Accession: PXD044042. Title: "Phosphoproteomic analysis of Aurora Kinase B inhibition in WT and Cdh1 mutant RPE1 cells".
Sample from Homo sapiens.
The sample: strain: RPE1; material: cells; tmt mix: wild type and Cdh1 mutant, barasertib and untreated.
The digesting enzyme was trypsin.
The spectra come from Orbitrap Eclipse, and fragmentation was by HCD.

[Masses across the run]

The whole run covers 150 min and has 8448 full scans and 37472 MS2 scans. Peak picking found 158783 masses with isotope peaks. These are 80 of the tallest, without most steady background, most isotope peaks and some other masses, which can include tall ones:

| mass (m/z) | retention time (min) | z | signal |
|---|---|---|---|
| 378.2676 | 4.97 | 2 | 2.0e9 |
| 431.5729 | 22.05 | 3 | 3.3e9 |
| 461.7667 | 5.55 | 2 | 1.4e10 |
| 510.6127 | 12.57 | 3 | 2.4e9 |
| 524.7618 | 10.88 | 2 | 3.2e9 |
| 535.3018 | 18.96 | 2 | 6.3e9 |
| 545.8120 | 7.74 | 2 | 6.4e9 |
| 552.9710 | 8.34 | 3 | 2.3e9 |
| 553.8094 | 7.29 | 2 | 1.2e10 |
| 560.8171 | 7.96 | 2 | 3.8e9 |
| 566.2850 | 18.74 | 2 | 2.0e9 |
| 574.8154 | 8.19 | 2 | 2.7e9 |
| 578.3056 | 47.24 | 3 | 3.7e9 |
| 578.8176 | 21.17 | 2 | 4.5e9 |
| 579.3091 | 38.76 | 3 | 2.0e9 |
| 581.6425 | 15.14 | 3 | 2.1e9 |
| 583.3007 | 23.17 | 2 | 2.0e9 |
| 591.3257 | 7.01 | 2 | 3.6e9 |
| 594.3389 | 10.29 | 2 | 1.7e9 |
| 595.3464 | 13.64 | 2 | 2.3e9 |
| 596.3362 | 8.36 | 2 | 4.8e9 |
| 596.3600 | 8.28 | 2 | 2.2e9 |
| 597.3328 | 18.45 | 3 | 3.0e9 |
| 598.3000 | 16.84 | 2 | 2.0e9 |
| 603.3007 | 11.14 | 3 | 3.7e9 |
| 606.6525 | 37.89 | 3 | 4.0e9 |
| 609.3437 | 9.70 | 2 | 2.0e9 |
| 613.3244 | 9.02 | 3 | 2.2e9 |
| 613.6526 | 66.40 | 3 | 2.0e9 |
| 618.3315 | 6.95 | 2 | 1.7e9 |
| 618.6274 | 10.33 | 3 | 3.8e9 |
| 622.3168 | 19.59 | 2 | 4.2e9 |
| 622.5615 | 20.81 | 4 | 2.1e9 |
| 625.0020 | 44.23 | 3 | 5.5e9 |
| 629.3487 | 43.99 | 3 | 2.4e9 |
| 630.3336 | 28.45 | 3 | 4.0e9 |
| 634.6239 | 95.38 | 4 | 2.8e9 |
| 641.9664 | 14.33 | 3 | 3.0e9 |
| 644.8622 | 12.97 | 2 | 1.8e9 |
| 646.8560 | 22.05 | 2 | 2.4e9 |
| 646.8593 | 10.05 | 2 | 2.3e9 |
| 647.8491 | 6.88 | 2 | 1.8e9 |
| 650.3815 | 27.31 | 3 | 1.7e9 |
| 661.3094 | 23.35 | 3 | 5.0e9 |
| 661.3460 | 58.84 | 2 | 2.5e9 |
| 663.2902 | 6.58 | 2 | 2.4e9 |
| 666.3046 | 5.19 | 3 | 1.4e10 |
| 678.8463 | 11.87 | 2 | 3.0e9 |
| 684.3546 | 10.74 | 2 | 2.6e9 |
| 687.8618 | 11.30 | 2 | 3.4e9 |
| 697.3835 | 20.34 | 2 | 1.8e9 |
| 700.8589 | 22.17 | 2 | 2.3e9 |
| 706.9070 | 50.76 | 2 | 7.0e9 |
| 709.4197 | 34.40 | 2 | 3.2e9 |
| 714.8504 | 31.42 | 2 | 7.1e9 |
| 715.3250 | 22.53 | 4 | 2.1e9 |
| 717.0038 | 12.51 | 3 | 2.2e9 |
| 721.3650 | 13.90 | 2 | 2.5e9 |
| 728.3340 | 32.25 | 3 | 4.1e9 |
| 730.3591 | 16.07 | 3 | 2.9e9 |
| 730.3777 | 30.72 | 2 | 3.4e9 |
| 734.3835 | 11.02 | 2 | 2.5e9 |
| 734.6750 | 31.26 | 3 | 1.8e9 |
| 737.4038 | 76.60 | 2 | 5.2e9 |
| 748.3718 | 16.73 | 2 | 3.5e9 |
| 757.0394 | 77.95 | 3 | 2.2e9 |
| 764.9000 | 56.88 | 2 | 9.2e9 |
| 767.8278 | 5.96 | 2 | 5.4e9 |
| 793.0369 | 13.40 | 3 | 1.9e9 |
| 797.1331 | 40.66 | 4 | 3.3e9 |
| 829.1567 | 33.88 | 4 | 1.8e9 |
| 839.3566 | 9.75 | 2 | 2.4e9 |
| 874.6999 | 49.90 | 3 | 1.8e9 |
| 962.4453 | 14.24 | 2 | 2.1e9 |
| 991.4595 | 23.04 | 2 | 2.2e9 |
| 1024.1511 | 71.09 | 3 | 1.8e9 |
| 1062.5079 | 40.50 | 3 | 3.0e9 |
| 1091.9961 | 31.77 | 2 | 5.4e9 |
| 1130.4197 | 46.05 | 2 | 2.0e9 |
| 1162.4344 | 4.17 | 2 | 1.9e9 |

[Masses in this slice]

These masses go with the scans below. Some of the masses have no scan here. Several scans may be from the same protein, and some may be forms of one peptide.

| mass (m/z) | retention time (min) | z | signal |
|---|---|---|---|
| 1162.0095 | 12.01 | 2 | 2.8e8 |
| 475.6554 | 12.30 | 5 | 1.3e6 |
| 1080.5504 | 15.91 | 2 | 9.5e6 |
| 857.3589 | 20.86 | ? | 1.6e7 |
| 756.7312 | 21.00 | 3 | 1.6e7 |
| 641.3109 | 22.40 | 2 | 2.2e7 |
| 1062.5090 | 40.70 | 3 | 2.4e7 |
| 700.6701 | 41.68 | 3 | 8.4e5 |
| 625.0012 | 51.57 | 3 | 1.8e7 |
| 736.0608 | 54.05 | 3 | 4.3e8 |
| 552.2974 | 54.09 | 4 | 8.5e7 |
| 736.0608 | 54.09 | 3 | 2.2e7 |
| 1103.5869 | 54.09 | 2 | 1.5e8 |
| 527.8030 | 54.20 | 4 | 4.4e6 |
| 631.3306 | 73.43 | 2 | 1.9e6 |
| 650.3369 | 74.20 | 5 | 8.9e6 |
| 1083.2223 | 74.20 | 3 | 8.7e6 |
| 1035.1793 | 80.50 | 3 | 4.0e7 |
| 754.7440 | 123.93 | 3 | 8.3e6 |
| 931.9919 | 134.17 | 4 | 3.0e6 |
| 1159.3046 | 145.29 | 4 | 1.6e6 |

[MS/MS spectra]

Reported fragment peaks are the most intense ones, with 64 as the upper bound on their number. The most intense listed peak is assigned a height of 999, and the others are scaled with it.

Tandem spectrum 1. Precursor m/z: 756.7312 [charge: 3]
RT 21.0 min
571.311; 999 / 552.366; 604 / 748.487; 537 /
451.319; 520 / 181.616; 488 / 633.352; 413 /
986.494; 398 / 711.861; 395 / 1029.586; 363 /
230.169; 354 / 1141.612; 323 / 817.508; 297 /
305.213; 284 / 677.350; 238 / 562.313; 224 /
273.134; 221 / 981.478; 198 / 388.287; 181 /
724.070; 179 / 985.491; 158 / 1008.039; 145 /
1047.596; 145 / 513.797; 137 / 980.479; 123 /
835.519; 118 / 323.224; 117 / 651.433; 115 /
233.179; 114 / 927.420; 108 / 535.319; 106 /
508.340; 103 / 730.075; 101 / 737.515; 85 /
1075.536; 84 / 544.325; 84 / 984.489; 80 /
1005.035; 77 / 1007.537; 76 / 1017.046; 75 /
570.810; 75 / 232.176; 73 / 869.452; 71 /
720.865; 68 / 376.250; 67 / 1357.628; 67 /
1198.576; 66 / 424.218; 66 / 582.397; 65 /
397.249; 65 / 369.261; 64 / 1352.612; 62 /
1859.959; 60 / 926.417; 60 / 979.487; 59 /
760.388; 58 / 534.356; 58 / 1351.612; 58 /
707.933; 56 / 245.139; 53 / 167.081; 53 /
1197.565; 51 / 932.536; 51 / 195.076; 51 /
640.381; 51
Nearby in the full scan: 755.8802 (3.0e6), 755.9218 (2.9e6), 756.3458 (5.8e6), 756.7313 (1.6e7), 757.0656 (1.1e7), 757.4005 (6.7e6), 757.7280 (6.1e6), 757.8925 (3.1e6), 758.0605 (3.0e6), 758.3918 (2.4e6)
Interpretation: (tmtpro)-K(tmtpro)C(cam)EDPDS(ph)PVTK(tmtpro)
Est. probability: 99%
Source protein: tRNA-specific adenosine deaminase 1 (ADAT1, Q9BUB4)
Peak annotations: [(305.213, "intact tag"), (369.261, "b1^2"), (451.319, "y1"), (513.797, "b3^2"), (534.356, "y2-H2O"), (552.366, "y2"), (571.311, "b4^2"), (651.433, "y3"), (677.350, "b6^2"), (711.861, "b7-H3PO4^2"), (724.070, "parent-H3PO4^3"), (737.515, "b1"), (748.487, "y4"), (760.388, "b8-H3PO4^2"), (817.508, "y5-H3PO4"), (932.536, "y6-H3PO4"), (1029.586, "y7-H3PO4"), (1141.612, "b4")]

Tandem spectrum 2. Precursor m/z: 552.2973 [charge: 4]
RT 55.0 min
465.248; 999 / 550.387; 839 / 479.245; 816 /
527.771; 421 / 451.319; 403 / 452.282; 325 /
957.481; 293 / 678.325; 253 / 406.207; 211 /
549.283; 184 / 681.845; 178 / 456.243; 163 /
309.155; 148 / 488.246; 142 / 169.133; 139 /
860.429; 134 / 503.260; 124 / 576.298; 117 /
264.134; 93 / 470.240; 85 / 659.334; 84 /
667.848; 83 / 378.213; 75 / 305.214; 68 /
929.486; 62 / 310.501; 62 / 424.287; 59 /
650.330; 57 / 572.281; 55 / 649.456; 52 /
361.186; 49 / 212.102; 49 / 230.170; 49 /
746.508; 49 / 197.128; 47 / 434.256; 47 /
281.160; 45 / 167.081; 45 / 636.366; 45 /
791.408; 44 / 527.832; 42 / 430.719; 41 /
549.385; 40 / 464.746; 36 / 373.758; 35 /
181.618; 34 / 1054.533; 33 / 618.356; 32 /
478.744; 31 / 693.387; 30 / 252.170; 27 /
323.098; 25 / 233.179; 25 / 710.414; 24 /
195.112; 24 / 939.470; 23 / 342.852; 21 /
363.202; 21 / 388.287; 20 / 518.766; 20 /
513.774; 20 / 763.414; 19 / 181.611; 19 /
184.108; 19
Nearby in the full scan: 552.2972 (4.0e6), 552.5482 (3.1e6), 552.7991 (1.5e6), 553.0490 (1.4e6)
Interpretation: (tmtpro)-EDEIS(ph)PPPPNPVVK(tmtpro)
Est. probability: 99%
Source protein: cAMP-dependent protein kinase type I-alpha regulatory subunit (PRKAR1A, P10644)
Peak annotations: [(305.214, "intact tag"), (309.155, "internal PPN"), (373.758, "y4^2"), (406.207, "internal PPPN"), (434.256, "b1"), (451.319, "y1"), (503.260, "internal PPPPN"), (527.832, "y7^2"), (549.283, "b2"), (550.387, "y2"), (649.456, "y3"), (650.330, "a3"), (678.325, "b3"), (746.508, "y4"), (763.414, "a4"), (791.408, "b4"), (860.429, "b5-H3PO4"), (957.481, "b6-H3PO4"), (1054.533, "b7-H3PO4")]

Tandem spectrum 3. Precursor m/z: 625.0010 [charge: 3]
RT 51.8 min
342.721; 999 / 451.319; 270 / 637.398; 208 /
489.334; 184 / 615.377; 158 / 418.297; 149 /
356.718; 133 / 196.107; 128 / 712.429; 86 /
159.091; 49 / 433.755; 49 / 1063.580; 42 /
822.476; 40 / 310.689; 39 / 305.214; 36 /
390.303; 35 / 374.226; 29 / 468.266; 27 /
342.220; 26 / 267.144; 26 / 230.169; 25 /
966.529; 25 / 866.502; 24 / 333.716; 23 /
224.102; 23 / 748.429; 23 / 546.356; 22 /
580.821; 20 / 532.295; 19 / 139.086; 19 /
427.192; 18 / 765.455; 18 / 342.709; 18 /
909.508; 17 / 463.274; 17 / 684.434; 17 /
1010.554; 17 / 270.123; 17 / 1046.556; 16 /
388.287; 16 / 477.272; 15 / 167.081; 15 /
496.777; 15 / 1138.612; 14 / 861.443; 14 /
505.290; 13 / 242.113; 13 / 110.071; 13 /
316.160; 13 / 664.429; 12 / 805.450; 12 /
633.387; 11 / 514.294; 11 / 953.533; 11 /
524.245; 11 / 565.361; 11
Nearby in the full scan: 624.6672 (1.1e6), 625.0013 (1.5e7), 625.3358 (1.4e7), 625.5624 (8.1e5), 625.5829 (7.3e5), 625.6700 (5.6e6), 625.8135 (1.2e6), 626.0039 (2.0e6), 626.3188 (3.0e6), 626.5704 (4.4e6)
Interpretation: (tmtpro)-LAGS(ph)PPGSGQWK(tmtpro)
Est. probability: 99%
Source protein: Taperin (TPRN, Q4KMQ1)
Peak annotations: [(159.091, "W immonium"), (224.102, "internal PGS-H2O"), (242.113, "internal PGS"), (305.214, "intact tag"), (310.689, "y2-NH3^2"), (390.303, "a1"), (418.297, "b1"), (427.192, "internal PGSGQ"), (451.319, "y1"), (489.334, "b2"), (524.245, "internal PPGSGQ"), (532.295, "y7^2"), (546.356, "b3"), (580.821, "y8^2"), (615.377, "b4-H3PO4"), (637.398, "y2"), (712.429, "b5-H3PO4"), (748.429, "y3-NH3"), (765.455, "y3"), (805.450, "y4-NH3"), (822.476, "y4"), (866.502, "b7-H3PO4"), (909.508, "y5"), (953.533, "b8-H3PO4"), (966.529, "y6"), (1010.554, "b9-H3PO4"), (1046.556, "y7-NH3"), (1063.580, "y7"), (1138.612, "b10-H3PO4")]

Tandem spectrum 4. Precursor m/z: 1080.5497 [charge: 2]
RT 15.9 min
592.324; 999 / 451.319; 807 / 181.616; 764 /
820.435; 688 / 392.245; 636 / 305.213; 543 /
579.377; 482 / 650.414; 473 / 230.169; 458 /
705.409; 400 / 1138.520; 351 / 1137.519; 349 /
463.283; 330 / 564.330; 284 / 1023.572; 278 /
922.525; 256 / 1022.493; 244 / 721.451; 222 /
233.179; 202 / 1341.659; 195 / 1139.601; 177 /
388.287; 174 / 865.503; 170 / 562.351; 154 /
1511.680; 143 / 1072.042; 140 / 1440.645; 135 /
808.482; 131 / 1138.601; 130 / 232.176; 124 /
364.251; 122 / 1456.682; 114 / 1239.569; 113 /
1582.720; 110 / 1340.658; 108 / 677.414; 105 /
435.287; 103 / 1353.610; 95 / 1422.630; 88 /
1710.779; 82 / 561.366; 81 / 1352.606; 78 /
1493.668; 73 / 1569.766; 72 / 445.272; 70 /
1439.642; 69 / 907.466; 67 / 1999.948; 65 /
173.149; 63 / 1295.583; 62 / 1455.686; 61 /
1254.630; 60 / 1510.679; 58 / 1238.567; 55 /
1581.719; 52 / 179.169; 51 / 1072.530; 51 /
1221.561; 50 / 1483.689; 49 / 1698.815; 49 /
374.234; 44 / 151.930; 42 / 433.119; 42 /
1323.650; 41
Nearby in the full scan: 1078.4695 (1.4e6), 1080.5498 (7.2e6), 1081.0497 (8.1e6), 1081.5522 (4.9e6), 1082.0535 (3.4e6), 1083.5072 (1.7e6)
Interpretation: (tmtpro)-SAEIDSDDTGGSAAQK(tmtpro)
Est. probability: 99%
Source protein: Kinesin-1 heavy chain (KIF5B, P33176)
Peak annotations: [(305.213, "intact tag"), (364.251, "a1"), (392.245, "b1"), (433.119, "internal DSDD"), (435.287, "a2"), (445.272, "b2-H2O"), (451.319, "y1"), (463.283, "b2"), (561.366, "y2-H2O"), (562.351, "y2-NH3"), (564.330, "a3"), (579.377, "y2"), (592.324, "b3"), (650.414, "y3"), (677.414, "a4"), (705.409, "b4"), (721.451, "y4"), (808.482, "y5"), (820.435, "b5"), (865.503, "y6"), (907.466, "b6"), (922.525, "y7"), (1022.493, "b7"), (1023.572, "y8"), (1072.042, "parent-NH3^2"), (1137.519, "b8"), (1138.520, "b8 iso1"), (1138.601, "y9"), (1139.601, "y9 iso1"), (1238.567, "b9"), (1295.583, "b10"), (1340.658, "y11"), (1352.606, "b11"), (1353.610, "b11 iso1"), (1439.642, "b12"), (1455.686, "y12"), (1510.679, "b13"), (1581.719, "b14")]

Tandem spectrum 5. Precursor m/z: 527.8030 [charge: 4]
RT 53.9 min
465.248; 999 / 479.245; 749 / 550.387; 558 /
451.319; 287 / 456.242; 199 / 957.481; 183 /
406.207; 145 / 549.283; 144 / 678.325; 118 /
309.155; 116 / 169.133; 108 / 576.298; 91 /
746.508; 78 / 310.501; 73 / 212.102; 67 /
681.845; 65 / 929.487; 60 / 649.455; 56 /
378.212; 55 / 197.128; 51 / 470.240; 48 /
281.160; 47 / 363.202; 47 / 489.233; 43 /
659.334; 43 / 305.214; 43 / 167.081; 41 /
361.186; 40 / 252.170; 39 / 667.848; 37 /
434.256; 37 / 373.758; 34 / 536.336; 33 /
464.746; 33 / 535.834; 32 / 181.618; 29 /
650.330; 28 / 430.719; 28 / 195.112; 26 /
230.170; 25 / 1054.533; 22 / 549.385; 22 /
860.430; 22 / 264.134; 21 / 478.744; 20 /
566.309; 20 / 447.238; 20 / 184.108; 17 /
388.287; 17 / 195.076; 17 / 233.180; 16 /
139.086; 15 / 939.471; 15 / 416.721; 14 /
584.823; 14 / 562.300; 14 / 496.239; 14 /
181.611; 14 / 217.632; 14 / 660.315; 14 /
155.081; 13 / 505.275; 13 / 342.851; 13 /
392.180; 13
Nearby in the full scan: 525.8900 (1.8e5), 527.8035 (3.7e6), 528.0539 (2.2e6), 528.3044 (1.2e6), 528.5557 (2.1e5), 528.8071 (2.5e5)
Against scan 2, the neutral mass is about 97.98 Da lighter. The peaks in common include that scan's b1, b2, b3, y1, y2, y3, y4 and y4^2.
Interpretation: (tmtpro)-EDEIS(-h2o)PPPPNPVVK(tmtpro)
Est. probability: 85%
Source protein: cAMP-dependent protein kinase type I-alpha regulatory subunit (PRKAR1A, P10644)
Peak annotations: [(264.134, "internal S(-h2o)PP"), (305.214, "intact tag"), (309.155, "internal PPN"), (361.186, "internal S(-h2o)PPP"), (373.758, "y4^2"), (406.207, "internal PPPN"), (434.256, "b1"), (451.319, "y1"), (505.275, "internal PPNPV"), (549.283, "b2"), (550.387, "y2"), (649.455, "y3"), (650.330, "a3"), (660.315, "b3-H2O"), (678.325, "b3"), (746.508, "y4"), (860.430, "b5"), (929.487, "a6"), (939.471, "b6-H2O"), (957.481, "b6"), (1054.533, "b7")]

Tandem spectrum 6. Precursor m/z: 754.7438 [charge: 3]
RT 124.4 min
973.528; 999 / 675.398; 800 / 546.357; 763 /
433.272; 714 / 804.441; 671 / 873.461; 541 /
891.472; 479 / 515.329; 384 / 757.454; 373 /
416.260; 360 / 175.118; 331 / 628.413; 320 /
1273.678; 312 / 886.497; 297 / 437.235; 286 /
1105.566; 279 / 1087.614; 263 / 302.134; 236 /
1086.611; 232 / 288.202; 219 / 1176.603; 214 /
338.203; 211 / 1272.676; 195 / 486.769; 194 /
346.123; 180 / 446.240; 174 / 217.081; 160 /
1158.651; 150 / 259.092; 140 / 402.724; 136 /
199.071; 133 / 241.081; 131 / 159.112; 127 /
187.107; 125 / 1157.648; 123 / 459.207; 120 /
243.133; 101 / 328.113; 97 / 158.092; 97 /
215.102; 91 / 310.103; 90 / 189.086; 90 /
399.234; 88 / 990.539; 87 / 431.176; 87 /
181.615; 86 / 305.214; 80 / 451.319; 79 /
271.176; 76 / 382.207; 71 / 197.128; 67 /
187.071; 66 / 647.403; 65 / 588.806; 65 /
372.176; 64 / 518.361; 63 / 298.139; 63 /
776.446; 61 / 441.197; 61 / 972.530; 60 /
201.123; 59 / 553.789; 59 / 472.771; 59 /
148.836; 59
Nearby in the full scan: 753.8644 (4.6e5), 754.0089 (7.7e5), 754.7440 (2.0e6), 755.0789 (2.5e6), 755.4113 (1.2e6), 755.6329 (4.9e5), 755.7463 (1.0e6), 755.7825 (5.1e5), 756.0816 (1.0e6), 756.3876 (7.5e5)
Interpretation: (tmtpro)-QLEESVDALSEELVQLR
Est. probability: 99%
Source protein: Kinesin-1 heavy chain (KIF5B, P33176)
Peak annotations: [(158.092, "y1-NH3"), (159.112, "internal SV-CO"), (175.118, "y1"), (187.071, "internal DA"), (187.107, "internal SV"), (189.086, "internal ES-CO"), (199.071, "internal ES-H2O"), (201.123, "internal LS"), (215.102, "internal VD"), (217.081, "internal ES"), (241.081, "internal EE-H2O"), (243.133, "internal LE"), (259.092, "internal EE"), (271.176, "y2-NH3"), (288.202, "y2"), (302.134, "internal SVD"), (305.214, "intact tag"), (328.113, "internal EES-H2O"), (346.123, "internal EES"), (372.176, "internal LEE"), (399.234, "y3-NH3"), (416.260, "y3"), (431.176, "internal ESVD"), (433.272, "b1"), (459.207, "internal LEES"), (515.329, "y4"), (518.361, "a2"), (546.357, "b2"), (628.413, "y5"), (647.403, "a3"), (675.398, "b3"), (757.454, "y6"), (776.446, "a4"), (804.441, "b4"), (873.461, "b5-H2O"), (886.497, "y7"), (891.472, "b5"), (972.530, "b6-H2O"), (973.528, "y8"), (990.539, "b6"), (1086.611, "y9"), (1087.614, "y9 iso1"), (1105.566, "b7"), (1157.648, "y10"), (1158.651, "y10 iso1"), (1176.603, "b8"), (1272.676, "y11")]

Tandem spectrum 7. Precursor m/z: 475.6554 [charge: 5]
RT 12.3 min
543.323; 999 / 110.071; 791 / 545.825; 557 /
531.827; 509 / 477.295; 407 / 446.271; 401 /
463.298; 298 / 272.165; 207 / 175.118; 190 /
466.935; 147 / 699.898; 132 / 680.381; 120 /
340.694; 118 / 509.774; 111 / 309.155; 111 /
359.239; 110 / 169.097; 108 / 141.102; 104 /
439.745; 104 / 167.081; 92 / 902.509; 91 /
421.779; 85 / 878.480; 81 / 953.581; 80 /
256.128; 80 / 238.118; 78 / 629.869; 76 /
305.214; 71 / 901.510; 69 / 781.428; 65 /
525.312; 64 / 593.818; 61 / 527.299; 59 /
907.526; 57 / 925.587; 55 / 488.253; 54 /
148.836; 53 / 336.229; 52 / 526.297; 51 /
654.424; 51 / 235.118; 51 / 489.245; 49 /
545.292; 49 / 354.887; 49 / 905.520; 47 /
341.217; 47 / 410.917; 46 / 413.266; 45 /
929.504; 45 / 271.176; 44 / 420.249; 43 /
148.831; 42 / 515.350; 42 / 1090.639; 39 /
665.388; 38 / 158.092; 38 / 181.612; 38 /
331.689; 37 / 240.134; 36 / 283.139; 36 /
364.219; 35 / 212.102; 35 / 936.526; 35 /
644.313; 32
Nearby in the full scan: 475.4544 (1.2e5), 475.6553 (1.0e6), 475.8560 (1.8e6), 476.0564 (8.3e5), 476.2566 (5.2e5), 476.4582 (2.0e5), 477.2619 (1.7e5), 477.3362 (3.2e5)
Interpretation: (tmtpro)-PIRPGQHPAAS(ph)PTHPSAIR
Est. probability: 99%
Source protein: Kinesin-1 heavy chain (KIF5B, P33176)
Peak annotations: [(110.071, "H immonium"), (141.102, "internal PA-CO"), (158.092, "y1-NH3"), (169.097, "internal PA"), (175.118, "y1"), (235.118, "internal HP"), (238.118, "internal PSA-H2O"), (240.134, "internal PAA"), (256.128, "internal PSA"), (271.176, "y2-NH3"), (272.165, "y5^2"), (283.139, "internal PGQ"), (305.214, "intact tag"), (331.689, "y6-H2O^2"), (336.229, "b3^2"), (340.694, "y6^2"), (359.239, "y3"), (364.219, "b7^3"), (413.266, "b5^2"), (420.249, "b9^3"), (439.745, "y8^2"), (446.271, "y4"), (477.295, "b6^2"), (509.774, "y10-H3PO4^2"), (515.350, "b2"), (525.312, "y5-H2O"), (526.297, "y5-NH3"), (543.323, "y5"), (545.292, "y11-H3PO4^2"), (545.825, "b7^2"), (593.818, "y12-H3PO4^2"), (629.869, "b9^2"), (654.424, "b3-NH3"), (665.388, "b10^2"), (680.381, "y6"), (699.898, "b11-H3PO4^2"), (781.428, "y7"), (878.480, "y8"), (925.587, "a6"), (953.581, "b6"), (1090.639, "b7")]

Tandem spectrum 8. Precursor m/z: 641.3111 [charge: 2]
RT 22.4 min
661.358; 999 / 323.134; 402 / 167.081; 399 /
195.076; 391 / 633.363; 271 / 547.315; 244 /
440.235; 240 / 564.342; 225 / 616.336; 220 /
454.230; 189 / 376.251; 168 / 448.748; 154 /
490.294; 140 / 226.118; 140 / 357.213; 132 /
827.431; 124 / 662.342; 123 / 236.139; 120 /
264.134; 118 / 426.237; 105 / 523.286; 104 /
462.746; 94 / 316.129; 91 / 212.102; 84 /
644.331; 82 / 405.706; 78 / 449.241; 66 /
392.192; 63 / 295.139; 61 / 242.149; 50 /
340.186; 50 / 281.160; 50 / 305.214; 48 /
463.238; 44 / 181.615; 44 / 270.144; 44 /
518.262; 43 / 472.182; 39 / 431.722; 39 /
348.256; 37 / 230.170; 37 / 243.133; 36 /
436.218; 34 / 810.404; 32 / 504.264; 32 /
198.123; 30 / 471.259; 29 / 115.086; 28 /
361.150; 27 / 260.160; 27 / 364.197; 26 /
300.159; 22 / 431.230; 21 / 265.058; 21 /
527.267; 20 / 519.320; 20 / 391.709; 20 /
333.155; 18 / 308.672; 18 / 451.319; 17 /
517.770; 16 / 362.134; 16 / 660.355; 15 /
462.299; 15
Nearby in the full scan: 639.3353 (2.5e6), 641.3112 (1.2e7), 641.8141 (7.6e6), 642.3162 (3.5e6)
Interpretation: (tmtpro)-ANGNPS(ph)PQL
Est. probability: 99%
Source protein: Phospholipid transfer protein C2CD2L (C2CD2L, O14523)
Peak annotations: [(242.149, "y2-H2O"), (243.133, "y2-NH3"), (260.160, "y2"), (305.214, "intact tag"), (340.186, "y3-NH3"), (348.256, "a1"), (357.213, "y3"), (376.251, "b1"), (426.237, "y4-H3PO4"), (462.299, "a2"), (490.294, "b2"), (519.320, "a3"), (523.286, "y5-H3PO4"), (547.315, "b3"), (633.363, "a4"), (644.331, "b4-NH3"), (661.358, "b4"), (827.431, "b6-H3PO4")]

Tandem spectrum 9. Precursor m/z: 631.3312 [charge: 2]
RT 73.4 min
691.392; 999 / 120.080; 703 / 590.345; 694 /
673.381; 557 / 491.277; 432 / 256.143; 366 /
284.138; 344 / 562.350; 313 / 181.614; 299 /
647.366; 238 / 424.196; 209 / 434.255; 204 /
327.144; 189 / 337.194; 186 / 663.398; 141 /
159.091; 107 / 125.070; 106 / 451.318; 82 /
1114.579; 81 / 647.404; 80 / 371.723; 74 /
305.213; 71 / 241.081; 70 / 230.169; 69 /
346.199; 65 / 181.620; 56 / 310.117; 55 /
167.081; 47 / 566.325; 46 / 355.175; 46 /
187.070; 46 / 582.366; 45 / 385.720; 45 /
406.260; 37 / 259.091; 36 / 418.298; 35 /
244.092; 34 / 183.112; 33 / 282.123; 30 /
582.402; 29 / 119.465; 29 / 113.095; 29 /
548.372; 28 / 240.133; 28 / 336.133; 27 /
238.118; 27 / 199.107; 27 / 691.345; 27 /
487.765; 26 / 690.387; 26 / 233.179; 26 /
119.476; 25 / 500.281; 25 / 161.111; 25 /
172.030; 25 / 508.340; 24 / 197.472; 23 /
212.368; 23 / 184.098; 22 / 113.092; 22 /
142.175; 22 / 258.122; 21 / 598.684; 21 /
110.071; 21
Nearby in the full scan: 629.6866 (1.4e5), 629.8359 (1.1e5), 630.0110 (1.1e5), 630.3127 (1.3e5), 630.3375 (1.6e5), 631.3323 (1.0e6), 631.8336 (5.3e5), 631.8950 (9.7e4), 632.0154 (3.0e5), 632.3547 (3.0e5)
Interpretation: unidentified

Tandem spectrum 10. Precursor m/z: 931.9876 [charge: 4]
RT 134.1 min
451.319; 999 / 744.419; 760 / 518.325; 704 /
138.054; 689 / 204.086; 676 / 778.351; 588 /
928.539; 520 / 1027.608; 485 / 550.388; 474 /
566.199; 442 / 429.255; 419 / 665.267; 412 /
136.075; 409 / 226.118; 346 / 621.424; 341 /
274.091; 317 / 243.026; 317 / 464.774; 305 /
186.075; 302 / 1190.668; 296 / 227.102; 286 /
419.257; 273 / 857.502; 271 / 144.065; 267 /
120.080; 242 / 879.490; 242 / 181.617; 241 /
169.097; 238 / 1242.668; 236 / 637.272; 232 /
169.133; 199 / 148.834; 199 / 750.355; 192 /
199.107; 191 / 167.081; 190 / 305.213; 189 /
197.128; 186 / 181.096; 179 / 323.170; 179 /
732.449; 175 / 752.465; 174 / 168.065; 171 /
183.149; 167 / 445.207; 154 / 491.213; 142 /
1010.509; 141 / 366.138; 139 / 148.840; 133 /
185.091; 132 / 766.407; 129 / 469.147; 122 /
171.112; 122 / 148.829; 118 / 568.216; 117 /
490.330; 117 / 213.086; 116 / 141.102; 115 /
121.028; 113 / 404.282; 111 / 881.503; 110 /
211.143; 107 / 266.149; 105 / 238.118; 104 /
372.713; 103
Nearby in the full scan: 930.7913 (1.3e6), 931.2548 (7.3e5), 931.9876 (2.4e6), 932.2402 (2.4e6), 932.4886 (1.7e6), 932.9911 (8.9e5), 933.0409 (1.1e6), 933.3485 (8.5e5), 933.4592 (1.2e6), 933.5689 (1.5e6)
Interpretation: (tmtpro)-NVPEIAVYPAFEAPPQY(ph)VLPTYEMAVK(tmtpro)
Est. probability: 90%
Could also be: (tmtpro)-NVPEIAVYPAFEAPPQYVLPTY(ph)EMAVK(tmtpro) (confidence 5%)
The doubt is over which residue is modified.
Source protein: Lysosomal-associated transmembrane protein 4A (LAPTM4A, Q15012)
Peak annotations (best match): [(120.080, "F immonium"), (136.075, "Y immonium"), (266.149, "internal APP"), (305.213, "intact tag"), (323.170, "internal PPQ"), (419.257, "b1"), (445.207, "internal PAFE"), (451.319, "y1"), (469.147, "internal PQY(ph)"), (490.330, "a2"), (491.213, "internal PTYE"), (518.325, "b2"), (550.388, "y2"), (566.199, "internal PPQY(ph)"), (568.216, "internal PQY(ph)V"), (621.424, "y3"), (665.267, "internal PPQY(ph)V"), (744.419, "b4"), (752.465, "y4"), (778.351, "internal PPQY(ph)VL"), (857.502, "b5"), (881.503, "y5"), (928.539, "b6"), (1010.509, "y14^2"), (1027.608, "b7"), (1190.668, "b8"), (1242.668, "y8")]

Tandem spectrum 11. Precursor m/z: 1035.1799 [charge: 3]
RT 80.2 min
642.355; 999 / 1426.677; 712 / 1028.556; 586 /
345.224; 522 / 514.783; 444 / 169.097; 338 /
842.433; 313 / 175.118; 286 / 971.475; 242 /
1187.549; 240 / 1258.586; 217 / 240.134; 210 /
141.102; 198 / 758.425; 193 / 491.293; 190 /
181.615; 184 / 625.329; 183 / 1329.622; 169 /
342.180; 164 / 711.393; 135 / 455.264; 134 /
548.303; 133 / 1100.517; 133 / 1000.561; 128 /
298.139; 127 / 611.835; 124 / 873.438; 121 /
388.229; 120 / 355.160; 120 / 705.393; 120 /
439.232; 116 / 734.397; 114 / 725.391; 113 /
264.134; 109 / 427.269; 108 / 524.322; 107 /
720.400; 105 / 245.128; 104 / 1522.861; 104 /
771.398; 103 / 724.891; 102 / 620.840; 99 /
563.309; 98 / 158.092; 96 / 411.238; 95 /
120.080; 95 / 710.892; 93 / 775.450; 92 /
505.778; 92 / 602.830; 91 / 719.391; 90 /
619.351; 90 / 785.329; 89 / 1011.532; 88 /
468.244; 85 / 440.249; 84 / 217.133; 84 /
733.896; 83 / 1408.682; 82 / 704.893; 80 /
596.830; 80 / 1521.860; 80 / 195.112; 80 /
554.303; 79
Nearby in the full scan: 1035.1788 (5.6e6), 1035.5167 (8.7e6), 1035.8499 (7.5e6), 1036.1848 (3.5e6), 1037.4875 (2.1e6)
Interpretation: (tmtpro)-WQRPSS(ph)PPPFLPAASEEAEPAEGLR
Est. probability: 90%
Could also be: (tmtpro)-WQRPS(ph)SPPPFLPAASEEAEPAEGLR (confidence 5%)
The doubt is over which residue is modified.
Source protein: Taperin (TPRN, Q4KMQ1)
Peak annotations (best match): [(120.080, "F immonium"), (141.102, "internal PA-CO"), (158.092, "y1-NH3"), (169.097, "internal PA"), (175.118, "y1"), (195.112, "internal PP"), (217.133, "internal PF-CO"), (240.134, "internal PAA"), (245.128, "internal PF"), (298.139, "internal AEP"), (342.180, "internal PPF"), (345.224, "y3"), (355.160, "internal PAEG"), (388.229, "b3^2"), (439.232, "internal PPPF"), (455.264, "internal PPFL"), (468.244, "internal PAEGL"), (491.293, "b1"), (514.783, "b6-H3PO4^2"), (563.309, "b7-H3PO4^2"), (611.835, "b8-H3PO4^2"), (619.351, "b2"), (625.329, "y6-NH3"), (642.355, "y6"), (733.896, "b10-H3PO4^2"), (734.397, "b10-H3PO4^2 iso1"), (758.425, "b3-NH3"), (771.398, "y7"), (775.450, "b3"), (842.433, "y8"), (971.475, "y9"), (1028.556, "b6-H3PO4"), (1100.517, "y10"), (1187.549, "y11"), (1258.586, "y12"), (1329.622, "y13"), (1426.677, "y14")]

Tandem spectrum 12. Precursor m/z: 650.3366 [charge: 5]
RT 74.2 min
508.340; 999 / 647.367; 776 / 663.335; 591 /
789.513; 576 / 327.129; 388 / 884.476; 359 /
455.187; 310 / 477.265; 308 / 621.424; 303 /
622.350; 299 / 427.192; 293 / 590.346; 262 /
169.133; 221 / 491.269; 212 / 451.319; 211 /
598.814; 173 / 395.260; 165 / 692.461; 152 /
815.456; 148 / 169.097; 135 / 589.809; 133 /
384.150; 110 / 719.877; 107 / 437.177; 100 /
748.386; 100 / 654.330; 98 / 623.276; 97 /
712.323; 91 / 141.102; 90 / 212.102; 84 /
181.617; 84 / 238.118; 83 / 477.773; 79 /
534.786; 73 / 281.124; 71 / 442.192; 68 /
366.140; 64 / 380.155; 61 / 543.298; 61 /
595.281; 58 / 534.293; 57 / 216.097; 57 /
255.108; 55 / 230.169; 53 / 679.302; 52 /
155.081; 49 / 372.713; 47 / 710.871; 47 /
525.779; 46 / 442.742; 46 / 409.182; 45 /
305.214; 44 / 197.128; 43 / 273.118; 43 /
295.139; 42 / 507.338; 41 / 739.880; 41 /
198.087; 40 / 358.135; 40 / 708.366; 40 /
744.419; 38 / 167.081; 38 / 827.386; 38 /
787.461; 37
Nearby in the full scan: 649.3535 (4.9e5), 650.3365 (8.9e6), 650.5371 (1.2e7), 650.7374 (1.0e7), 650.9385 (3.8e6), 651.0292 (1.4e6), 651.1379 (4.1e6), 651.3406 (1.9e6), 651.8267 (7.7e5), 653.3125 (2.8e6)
Interpretation: (tmtpro)-GDLGPAS(ph)PSQELGSQPVPGGDGAPALGK(tmtpro)
Est. probability: 90%
Source protein: Taperin (TPRN, Q4KMQ1)
Peak annotations: [(141.102, "internal PA-CO"), (155.081, "internal GP"), (169.097, "internal PA"), (169.133, "internal PV-CO"), (197.128, "internal PV"), (198.087, "internal SQ-H2O"), (212.102, "internal PGG"), (216.097, "internal SQ"), (255.108, "internal GSQ-H2O"), (273.118, "internal GSQ"), (305.214, "intact tag"), (327.129, "internal PGGD"), (384.150, "internal PGGDG"), (395.260, "y5^2"), (442.192, "internal PSQE"), (451.319, "y1"), (455.187, "internal PGGDGA"), (477.265, "b2"), (508.340, "y2"), (590.346, "b3"), (621.424, "y3"), (622.350, "y11^2"), (647.367, "b4"), (692.461, "y4"), (744.419, "b5"), (787.461, "a6"), (789.513, "y5"), (815.456, "b6"), (884.476, "b7-H3PO4")]

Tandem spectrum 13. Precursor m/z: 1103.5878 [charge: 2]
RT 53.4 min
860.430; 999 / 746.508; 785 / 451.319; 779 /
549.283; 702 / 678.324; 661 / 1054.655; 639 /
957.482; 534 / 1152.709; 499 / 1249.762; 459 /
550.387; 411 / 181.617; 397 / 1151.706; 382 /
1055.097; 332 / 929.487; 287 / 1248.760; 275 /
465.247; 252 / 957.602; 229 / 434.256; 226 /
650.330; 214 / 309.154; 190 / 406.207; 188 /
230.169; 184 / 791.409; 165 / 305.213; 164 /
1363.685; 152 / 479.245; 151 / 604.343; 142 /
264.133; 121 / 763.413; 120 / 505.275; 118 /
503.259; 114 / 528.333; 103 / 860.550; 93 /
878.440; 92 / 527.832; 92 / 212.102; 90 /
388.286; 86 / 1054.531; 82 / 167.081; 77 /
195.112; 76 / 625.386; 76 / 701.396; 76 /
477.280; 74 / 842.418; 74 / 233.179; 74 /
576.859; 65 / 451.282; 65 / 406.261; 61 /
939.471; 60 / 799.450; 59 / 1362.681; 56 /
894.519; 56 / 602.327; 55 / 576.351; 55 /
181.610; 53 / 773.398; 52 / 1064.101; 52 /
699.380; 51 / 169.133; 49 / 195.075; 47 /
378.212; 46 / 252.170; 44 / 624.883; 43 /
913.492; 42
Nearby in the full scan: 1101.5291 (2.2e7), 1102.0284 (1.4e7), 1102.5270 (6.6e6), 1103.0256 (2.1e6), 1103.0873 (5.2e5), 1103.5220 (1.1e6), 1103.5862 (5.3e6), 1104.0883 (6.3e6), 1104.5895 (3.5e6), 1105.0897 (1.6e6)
The same neutral mass as scan 2, at another charge, but 2 min earlier. Shared peaks include that scan's b1, b2, b3, b4, y1, y2, y4 and y7^2.
Interpretation: (tmtpro)-EDEIS(ph)PPPPNPVVK(tmtpro)
Est. probability: 99%
Source protein: cAMP-dependent protein kinase type I-alpha regulatory subunit (PRKAR1A, P10644)
Peak annotations: [(195.112, "internal PP"), (212.102, "internal PN"), (305.213, "intact tag"), (309.154, "internal PPN"), (406.207, "internal PPPN"), (406.261, "a1"), (434.256, "b1"), (451.319, "y1"), (503.259, "internal PPPPN"), (505.275, "internal PPNPV"), (527.832, "y7^2"), (528.333, "y7^2 iso1"), (549.283, "b2"), (550.387, "y2"), (576.351, "y8^2"), (602.327, "internal PPPNPV"), (604.343, "internal PPNPVV"), (624.883, "y9^2"), (650.330, "a3"), (678.324, "b3"), (699.380, "y10-H2O^2"), (746.508, "y4"), (763.413, "a4"), (773.398, "b4-H2O"), (791.409, "b4"), (860.430, "b5-H3PO4"), (860.550, "y5"), (878.440, "y13-NH3^2"), (957.482, "b6-H3PO4"), (957.602, "y6"), (1054.531, "b7-H3PO4"), (1054.655, "y7"), (1151.706, "y8"), (1152.709, "y8 iso1"), (1248.760, "y9"), (1362.681, "b10-H3PO4")]

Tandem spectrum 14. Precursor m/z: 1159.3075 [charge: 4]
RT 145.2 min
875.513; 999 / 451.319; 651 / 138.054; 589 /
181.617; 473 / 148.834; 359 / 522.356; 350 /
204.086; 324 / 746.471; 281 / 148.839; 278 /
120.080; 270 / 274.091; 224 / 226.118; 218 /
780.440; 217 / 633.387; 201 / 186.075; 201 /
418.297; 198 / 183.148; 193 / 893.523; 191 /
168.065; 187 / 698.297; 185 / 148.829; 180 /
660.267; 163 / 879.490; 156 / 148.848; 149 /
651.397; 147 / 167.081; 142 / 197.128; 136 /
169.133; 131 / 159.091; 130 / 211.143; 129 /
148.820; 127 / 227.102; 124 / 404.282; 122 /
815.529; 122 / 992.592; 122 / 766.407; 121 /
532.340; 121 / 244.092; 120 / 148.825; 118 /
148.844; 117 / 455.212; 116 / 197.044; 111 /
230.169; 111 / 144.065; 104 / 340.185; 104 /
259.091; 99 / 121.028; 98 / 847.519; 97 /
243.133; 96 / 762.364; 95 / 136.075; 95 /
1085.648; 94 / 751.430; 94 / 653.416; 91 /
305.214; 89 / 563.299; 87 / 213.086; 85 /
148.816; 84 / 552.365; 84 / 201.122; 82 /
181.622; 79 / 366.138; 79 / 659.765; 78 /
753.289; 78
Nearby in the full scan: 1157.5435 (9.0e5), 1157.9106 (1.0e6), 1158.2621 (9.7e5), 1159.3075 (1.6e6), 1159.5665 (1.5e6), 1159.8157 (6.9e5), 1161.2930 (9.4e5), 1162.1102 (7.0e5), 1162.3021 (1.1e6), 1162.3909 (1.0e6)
Interpretation: no peptide assigned

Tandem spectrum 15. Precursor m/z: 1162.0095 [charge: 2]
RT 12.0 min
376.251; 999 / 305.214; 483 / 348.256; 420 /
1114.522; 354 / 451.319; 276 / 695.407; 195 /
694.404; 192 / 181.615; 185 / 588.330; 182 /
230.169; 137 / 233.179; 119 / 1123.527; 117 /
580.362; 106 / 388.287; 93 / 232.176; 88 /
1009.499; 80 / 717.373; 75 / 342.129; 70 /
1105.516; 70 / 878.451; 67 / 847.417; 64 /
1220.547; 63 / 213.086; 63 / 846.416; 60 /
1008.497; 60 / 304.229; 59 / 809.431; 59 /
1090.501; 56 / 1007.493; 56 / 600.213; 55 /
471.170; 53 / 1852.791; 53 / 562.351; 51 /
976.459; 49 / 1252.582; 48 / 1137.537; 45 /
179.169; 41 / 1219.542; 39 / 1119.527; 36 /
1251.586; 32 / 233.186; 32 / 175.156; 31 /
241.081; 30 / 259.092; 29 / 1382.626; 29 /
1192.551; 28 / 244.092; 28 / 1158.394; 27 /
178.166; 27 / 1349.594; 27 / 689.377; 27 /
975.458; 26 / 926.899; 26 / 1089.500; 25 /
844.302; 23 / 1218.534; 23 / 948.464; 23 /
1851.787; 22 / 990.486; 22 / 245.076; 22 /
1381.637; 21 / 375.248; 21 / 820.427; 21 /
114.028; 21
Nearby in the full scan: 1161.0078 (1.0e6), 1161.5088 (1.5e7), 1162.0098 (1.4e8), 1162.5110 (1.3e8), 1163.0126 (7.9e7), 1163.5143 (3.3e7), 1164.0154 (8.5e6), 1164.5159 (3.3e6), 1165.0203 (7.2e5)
Interpretation: none found

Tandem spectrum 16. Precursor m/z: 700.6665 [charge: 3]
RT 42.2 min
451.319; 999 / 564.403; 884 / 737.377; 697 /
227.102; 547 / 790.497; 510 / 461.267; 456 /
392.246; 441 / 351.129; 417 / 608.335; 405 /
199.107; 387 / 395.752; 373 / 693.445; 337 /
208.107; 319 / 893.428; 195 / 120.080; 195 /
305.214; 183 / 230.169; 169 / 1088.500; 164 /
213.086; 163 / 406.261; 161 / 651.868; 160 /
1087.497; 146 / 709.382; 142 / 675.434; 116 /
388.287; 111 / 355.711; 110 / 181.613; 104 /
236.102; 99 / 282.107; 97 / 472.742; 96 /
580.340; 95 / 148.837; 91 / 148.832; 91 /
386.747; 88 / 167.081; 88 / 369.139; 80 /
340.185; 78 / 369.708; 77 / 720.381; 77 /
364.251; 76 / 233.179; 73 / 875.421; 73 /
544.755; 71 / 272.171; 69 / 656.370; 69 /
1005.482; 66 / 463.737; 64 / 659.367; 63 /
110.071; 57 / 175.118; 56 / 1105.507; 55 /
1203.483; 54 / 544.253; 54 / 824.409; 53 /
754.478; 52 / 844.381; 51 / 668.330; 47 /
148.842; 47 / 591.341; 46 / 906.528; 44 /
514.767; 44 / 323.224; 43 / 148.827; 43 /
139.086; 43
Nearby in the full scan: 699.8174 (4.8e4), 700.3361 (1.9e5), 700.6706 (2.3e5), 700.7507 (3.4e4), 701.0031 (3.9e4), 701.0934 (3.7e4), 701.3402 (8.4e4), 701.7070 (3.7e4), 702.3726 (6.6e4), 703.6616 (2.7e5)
Interpretation: unknown

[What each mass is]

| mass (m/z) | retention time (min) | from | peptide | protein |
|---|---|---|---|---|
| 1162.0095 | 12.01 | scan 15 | unknown | - |
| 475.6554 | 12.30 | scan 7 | (tmtpro)-PIRPGQHPAAS(ph)PTHPSAIR | KIF5B |
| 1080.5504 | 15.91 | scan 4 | (tmtpro)-SAEIDSDDTGGSAAQK(tmtpro) | KIF5B |
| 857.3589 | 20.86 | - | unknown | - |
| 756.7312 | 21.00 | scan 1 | (tmtpro)-K(tmtpro)C(cam)EDPDS(ph)PVTK(tmtpro) | ADAT1 |
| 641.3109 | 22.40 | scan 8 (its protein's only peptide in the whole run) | (tmtpro)-ANGNPS(ph)PQL | C2CD2L (rests on one peptide) |
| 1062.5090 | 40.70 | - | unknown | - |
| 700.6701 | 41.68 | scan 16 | unknown | - |
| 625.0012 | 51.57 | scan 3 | (tmtpro)-LAGS(ph)PPGSGQWK(tmtpro) | TPRN |
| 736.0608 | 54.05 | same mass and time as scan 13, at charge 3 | (tmtpro)-EDEIS(ph)PPPPNPVVK(tmtpro) | PRKAR1A |
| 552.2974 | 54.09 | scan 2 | (tmtpro)-EDEIS(ph)PPPPNPVVK(tmtpro) | PRKAR1A |
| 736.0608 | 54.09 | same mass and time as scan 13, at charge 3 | (tmtpro)-EDEIS(ph)PPPPNPVVK(tmtpro) | PRKAR1A |
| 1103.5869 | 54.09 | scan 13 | (tmtpro)-EDEIS(ph)PPPPNPVVK(tmtpro) | PRKAR1A |
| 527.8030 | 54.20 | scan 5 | (tmtpro)-EDEIS(-h2o)PPPPNPVVK(tmtpro) | PRKAR1A |
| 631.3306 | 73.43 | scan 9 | unknown | - |
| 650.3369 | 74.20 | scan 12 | (tmtpro)-GDLGPAS(ph)PSQELGSQPVPGGDGAPALGK(tmtpro) | TPRN |
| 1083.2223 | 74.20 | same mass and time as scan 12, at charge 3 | (tmtpro)-GDLGPAS(ph)PSQELGSQPVPGGDGAPALGK(tmtpro) | TPRN |
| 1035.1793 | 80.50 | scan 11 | (tmtpro)-WQRPSS(ph)PPPFLPAASEEAEPAEGLR (site uncertain) | TPRN |
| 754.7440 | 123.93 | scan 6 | (tmtpro)-QLEESVDALSEELVQLR | KIF5B |
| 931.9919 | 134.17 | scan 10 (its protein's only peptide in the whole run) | (tmtpro)-NVPEIAVYPAFEAPPQY(ph)VLPTYEMAVK(tmtpro) (site uncertain) | LAPTM4A (rests on one peptide) |
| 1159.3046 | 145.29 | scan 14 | unknown | - |

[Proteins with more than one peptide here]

- Scans 3, 11 and 12: 3 peptides of Taperin (TPRN, Q4KMQ1). These scans cover residues 238-249, 356-383 and 413-437 of its 711 residues.
- Scans 4, 6 and 7: 3 peptides of Kinesin-1 heavy chain (KIF5B, P33176). These scans cover residues 659-675, 814-829 and 923-941 of its 963 residues.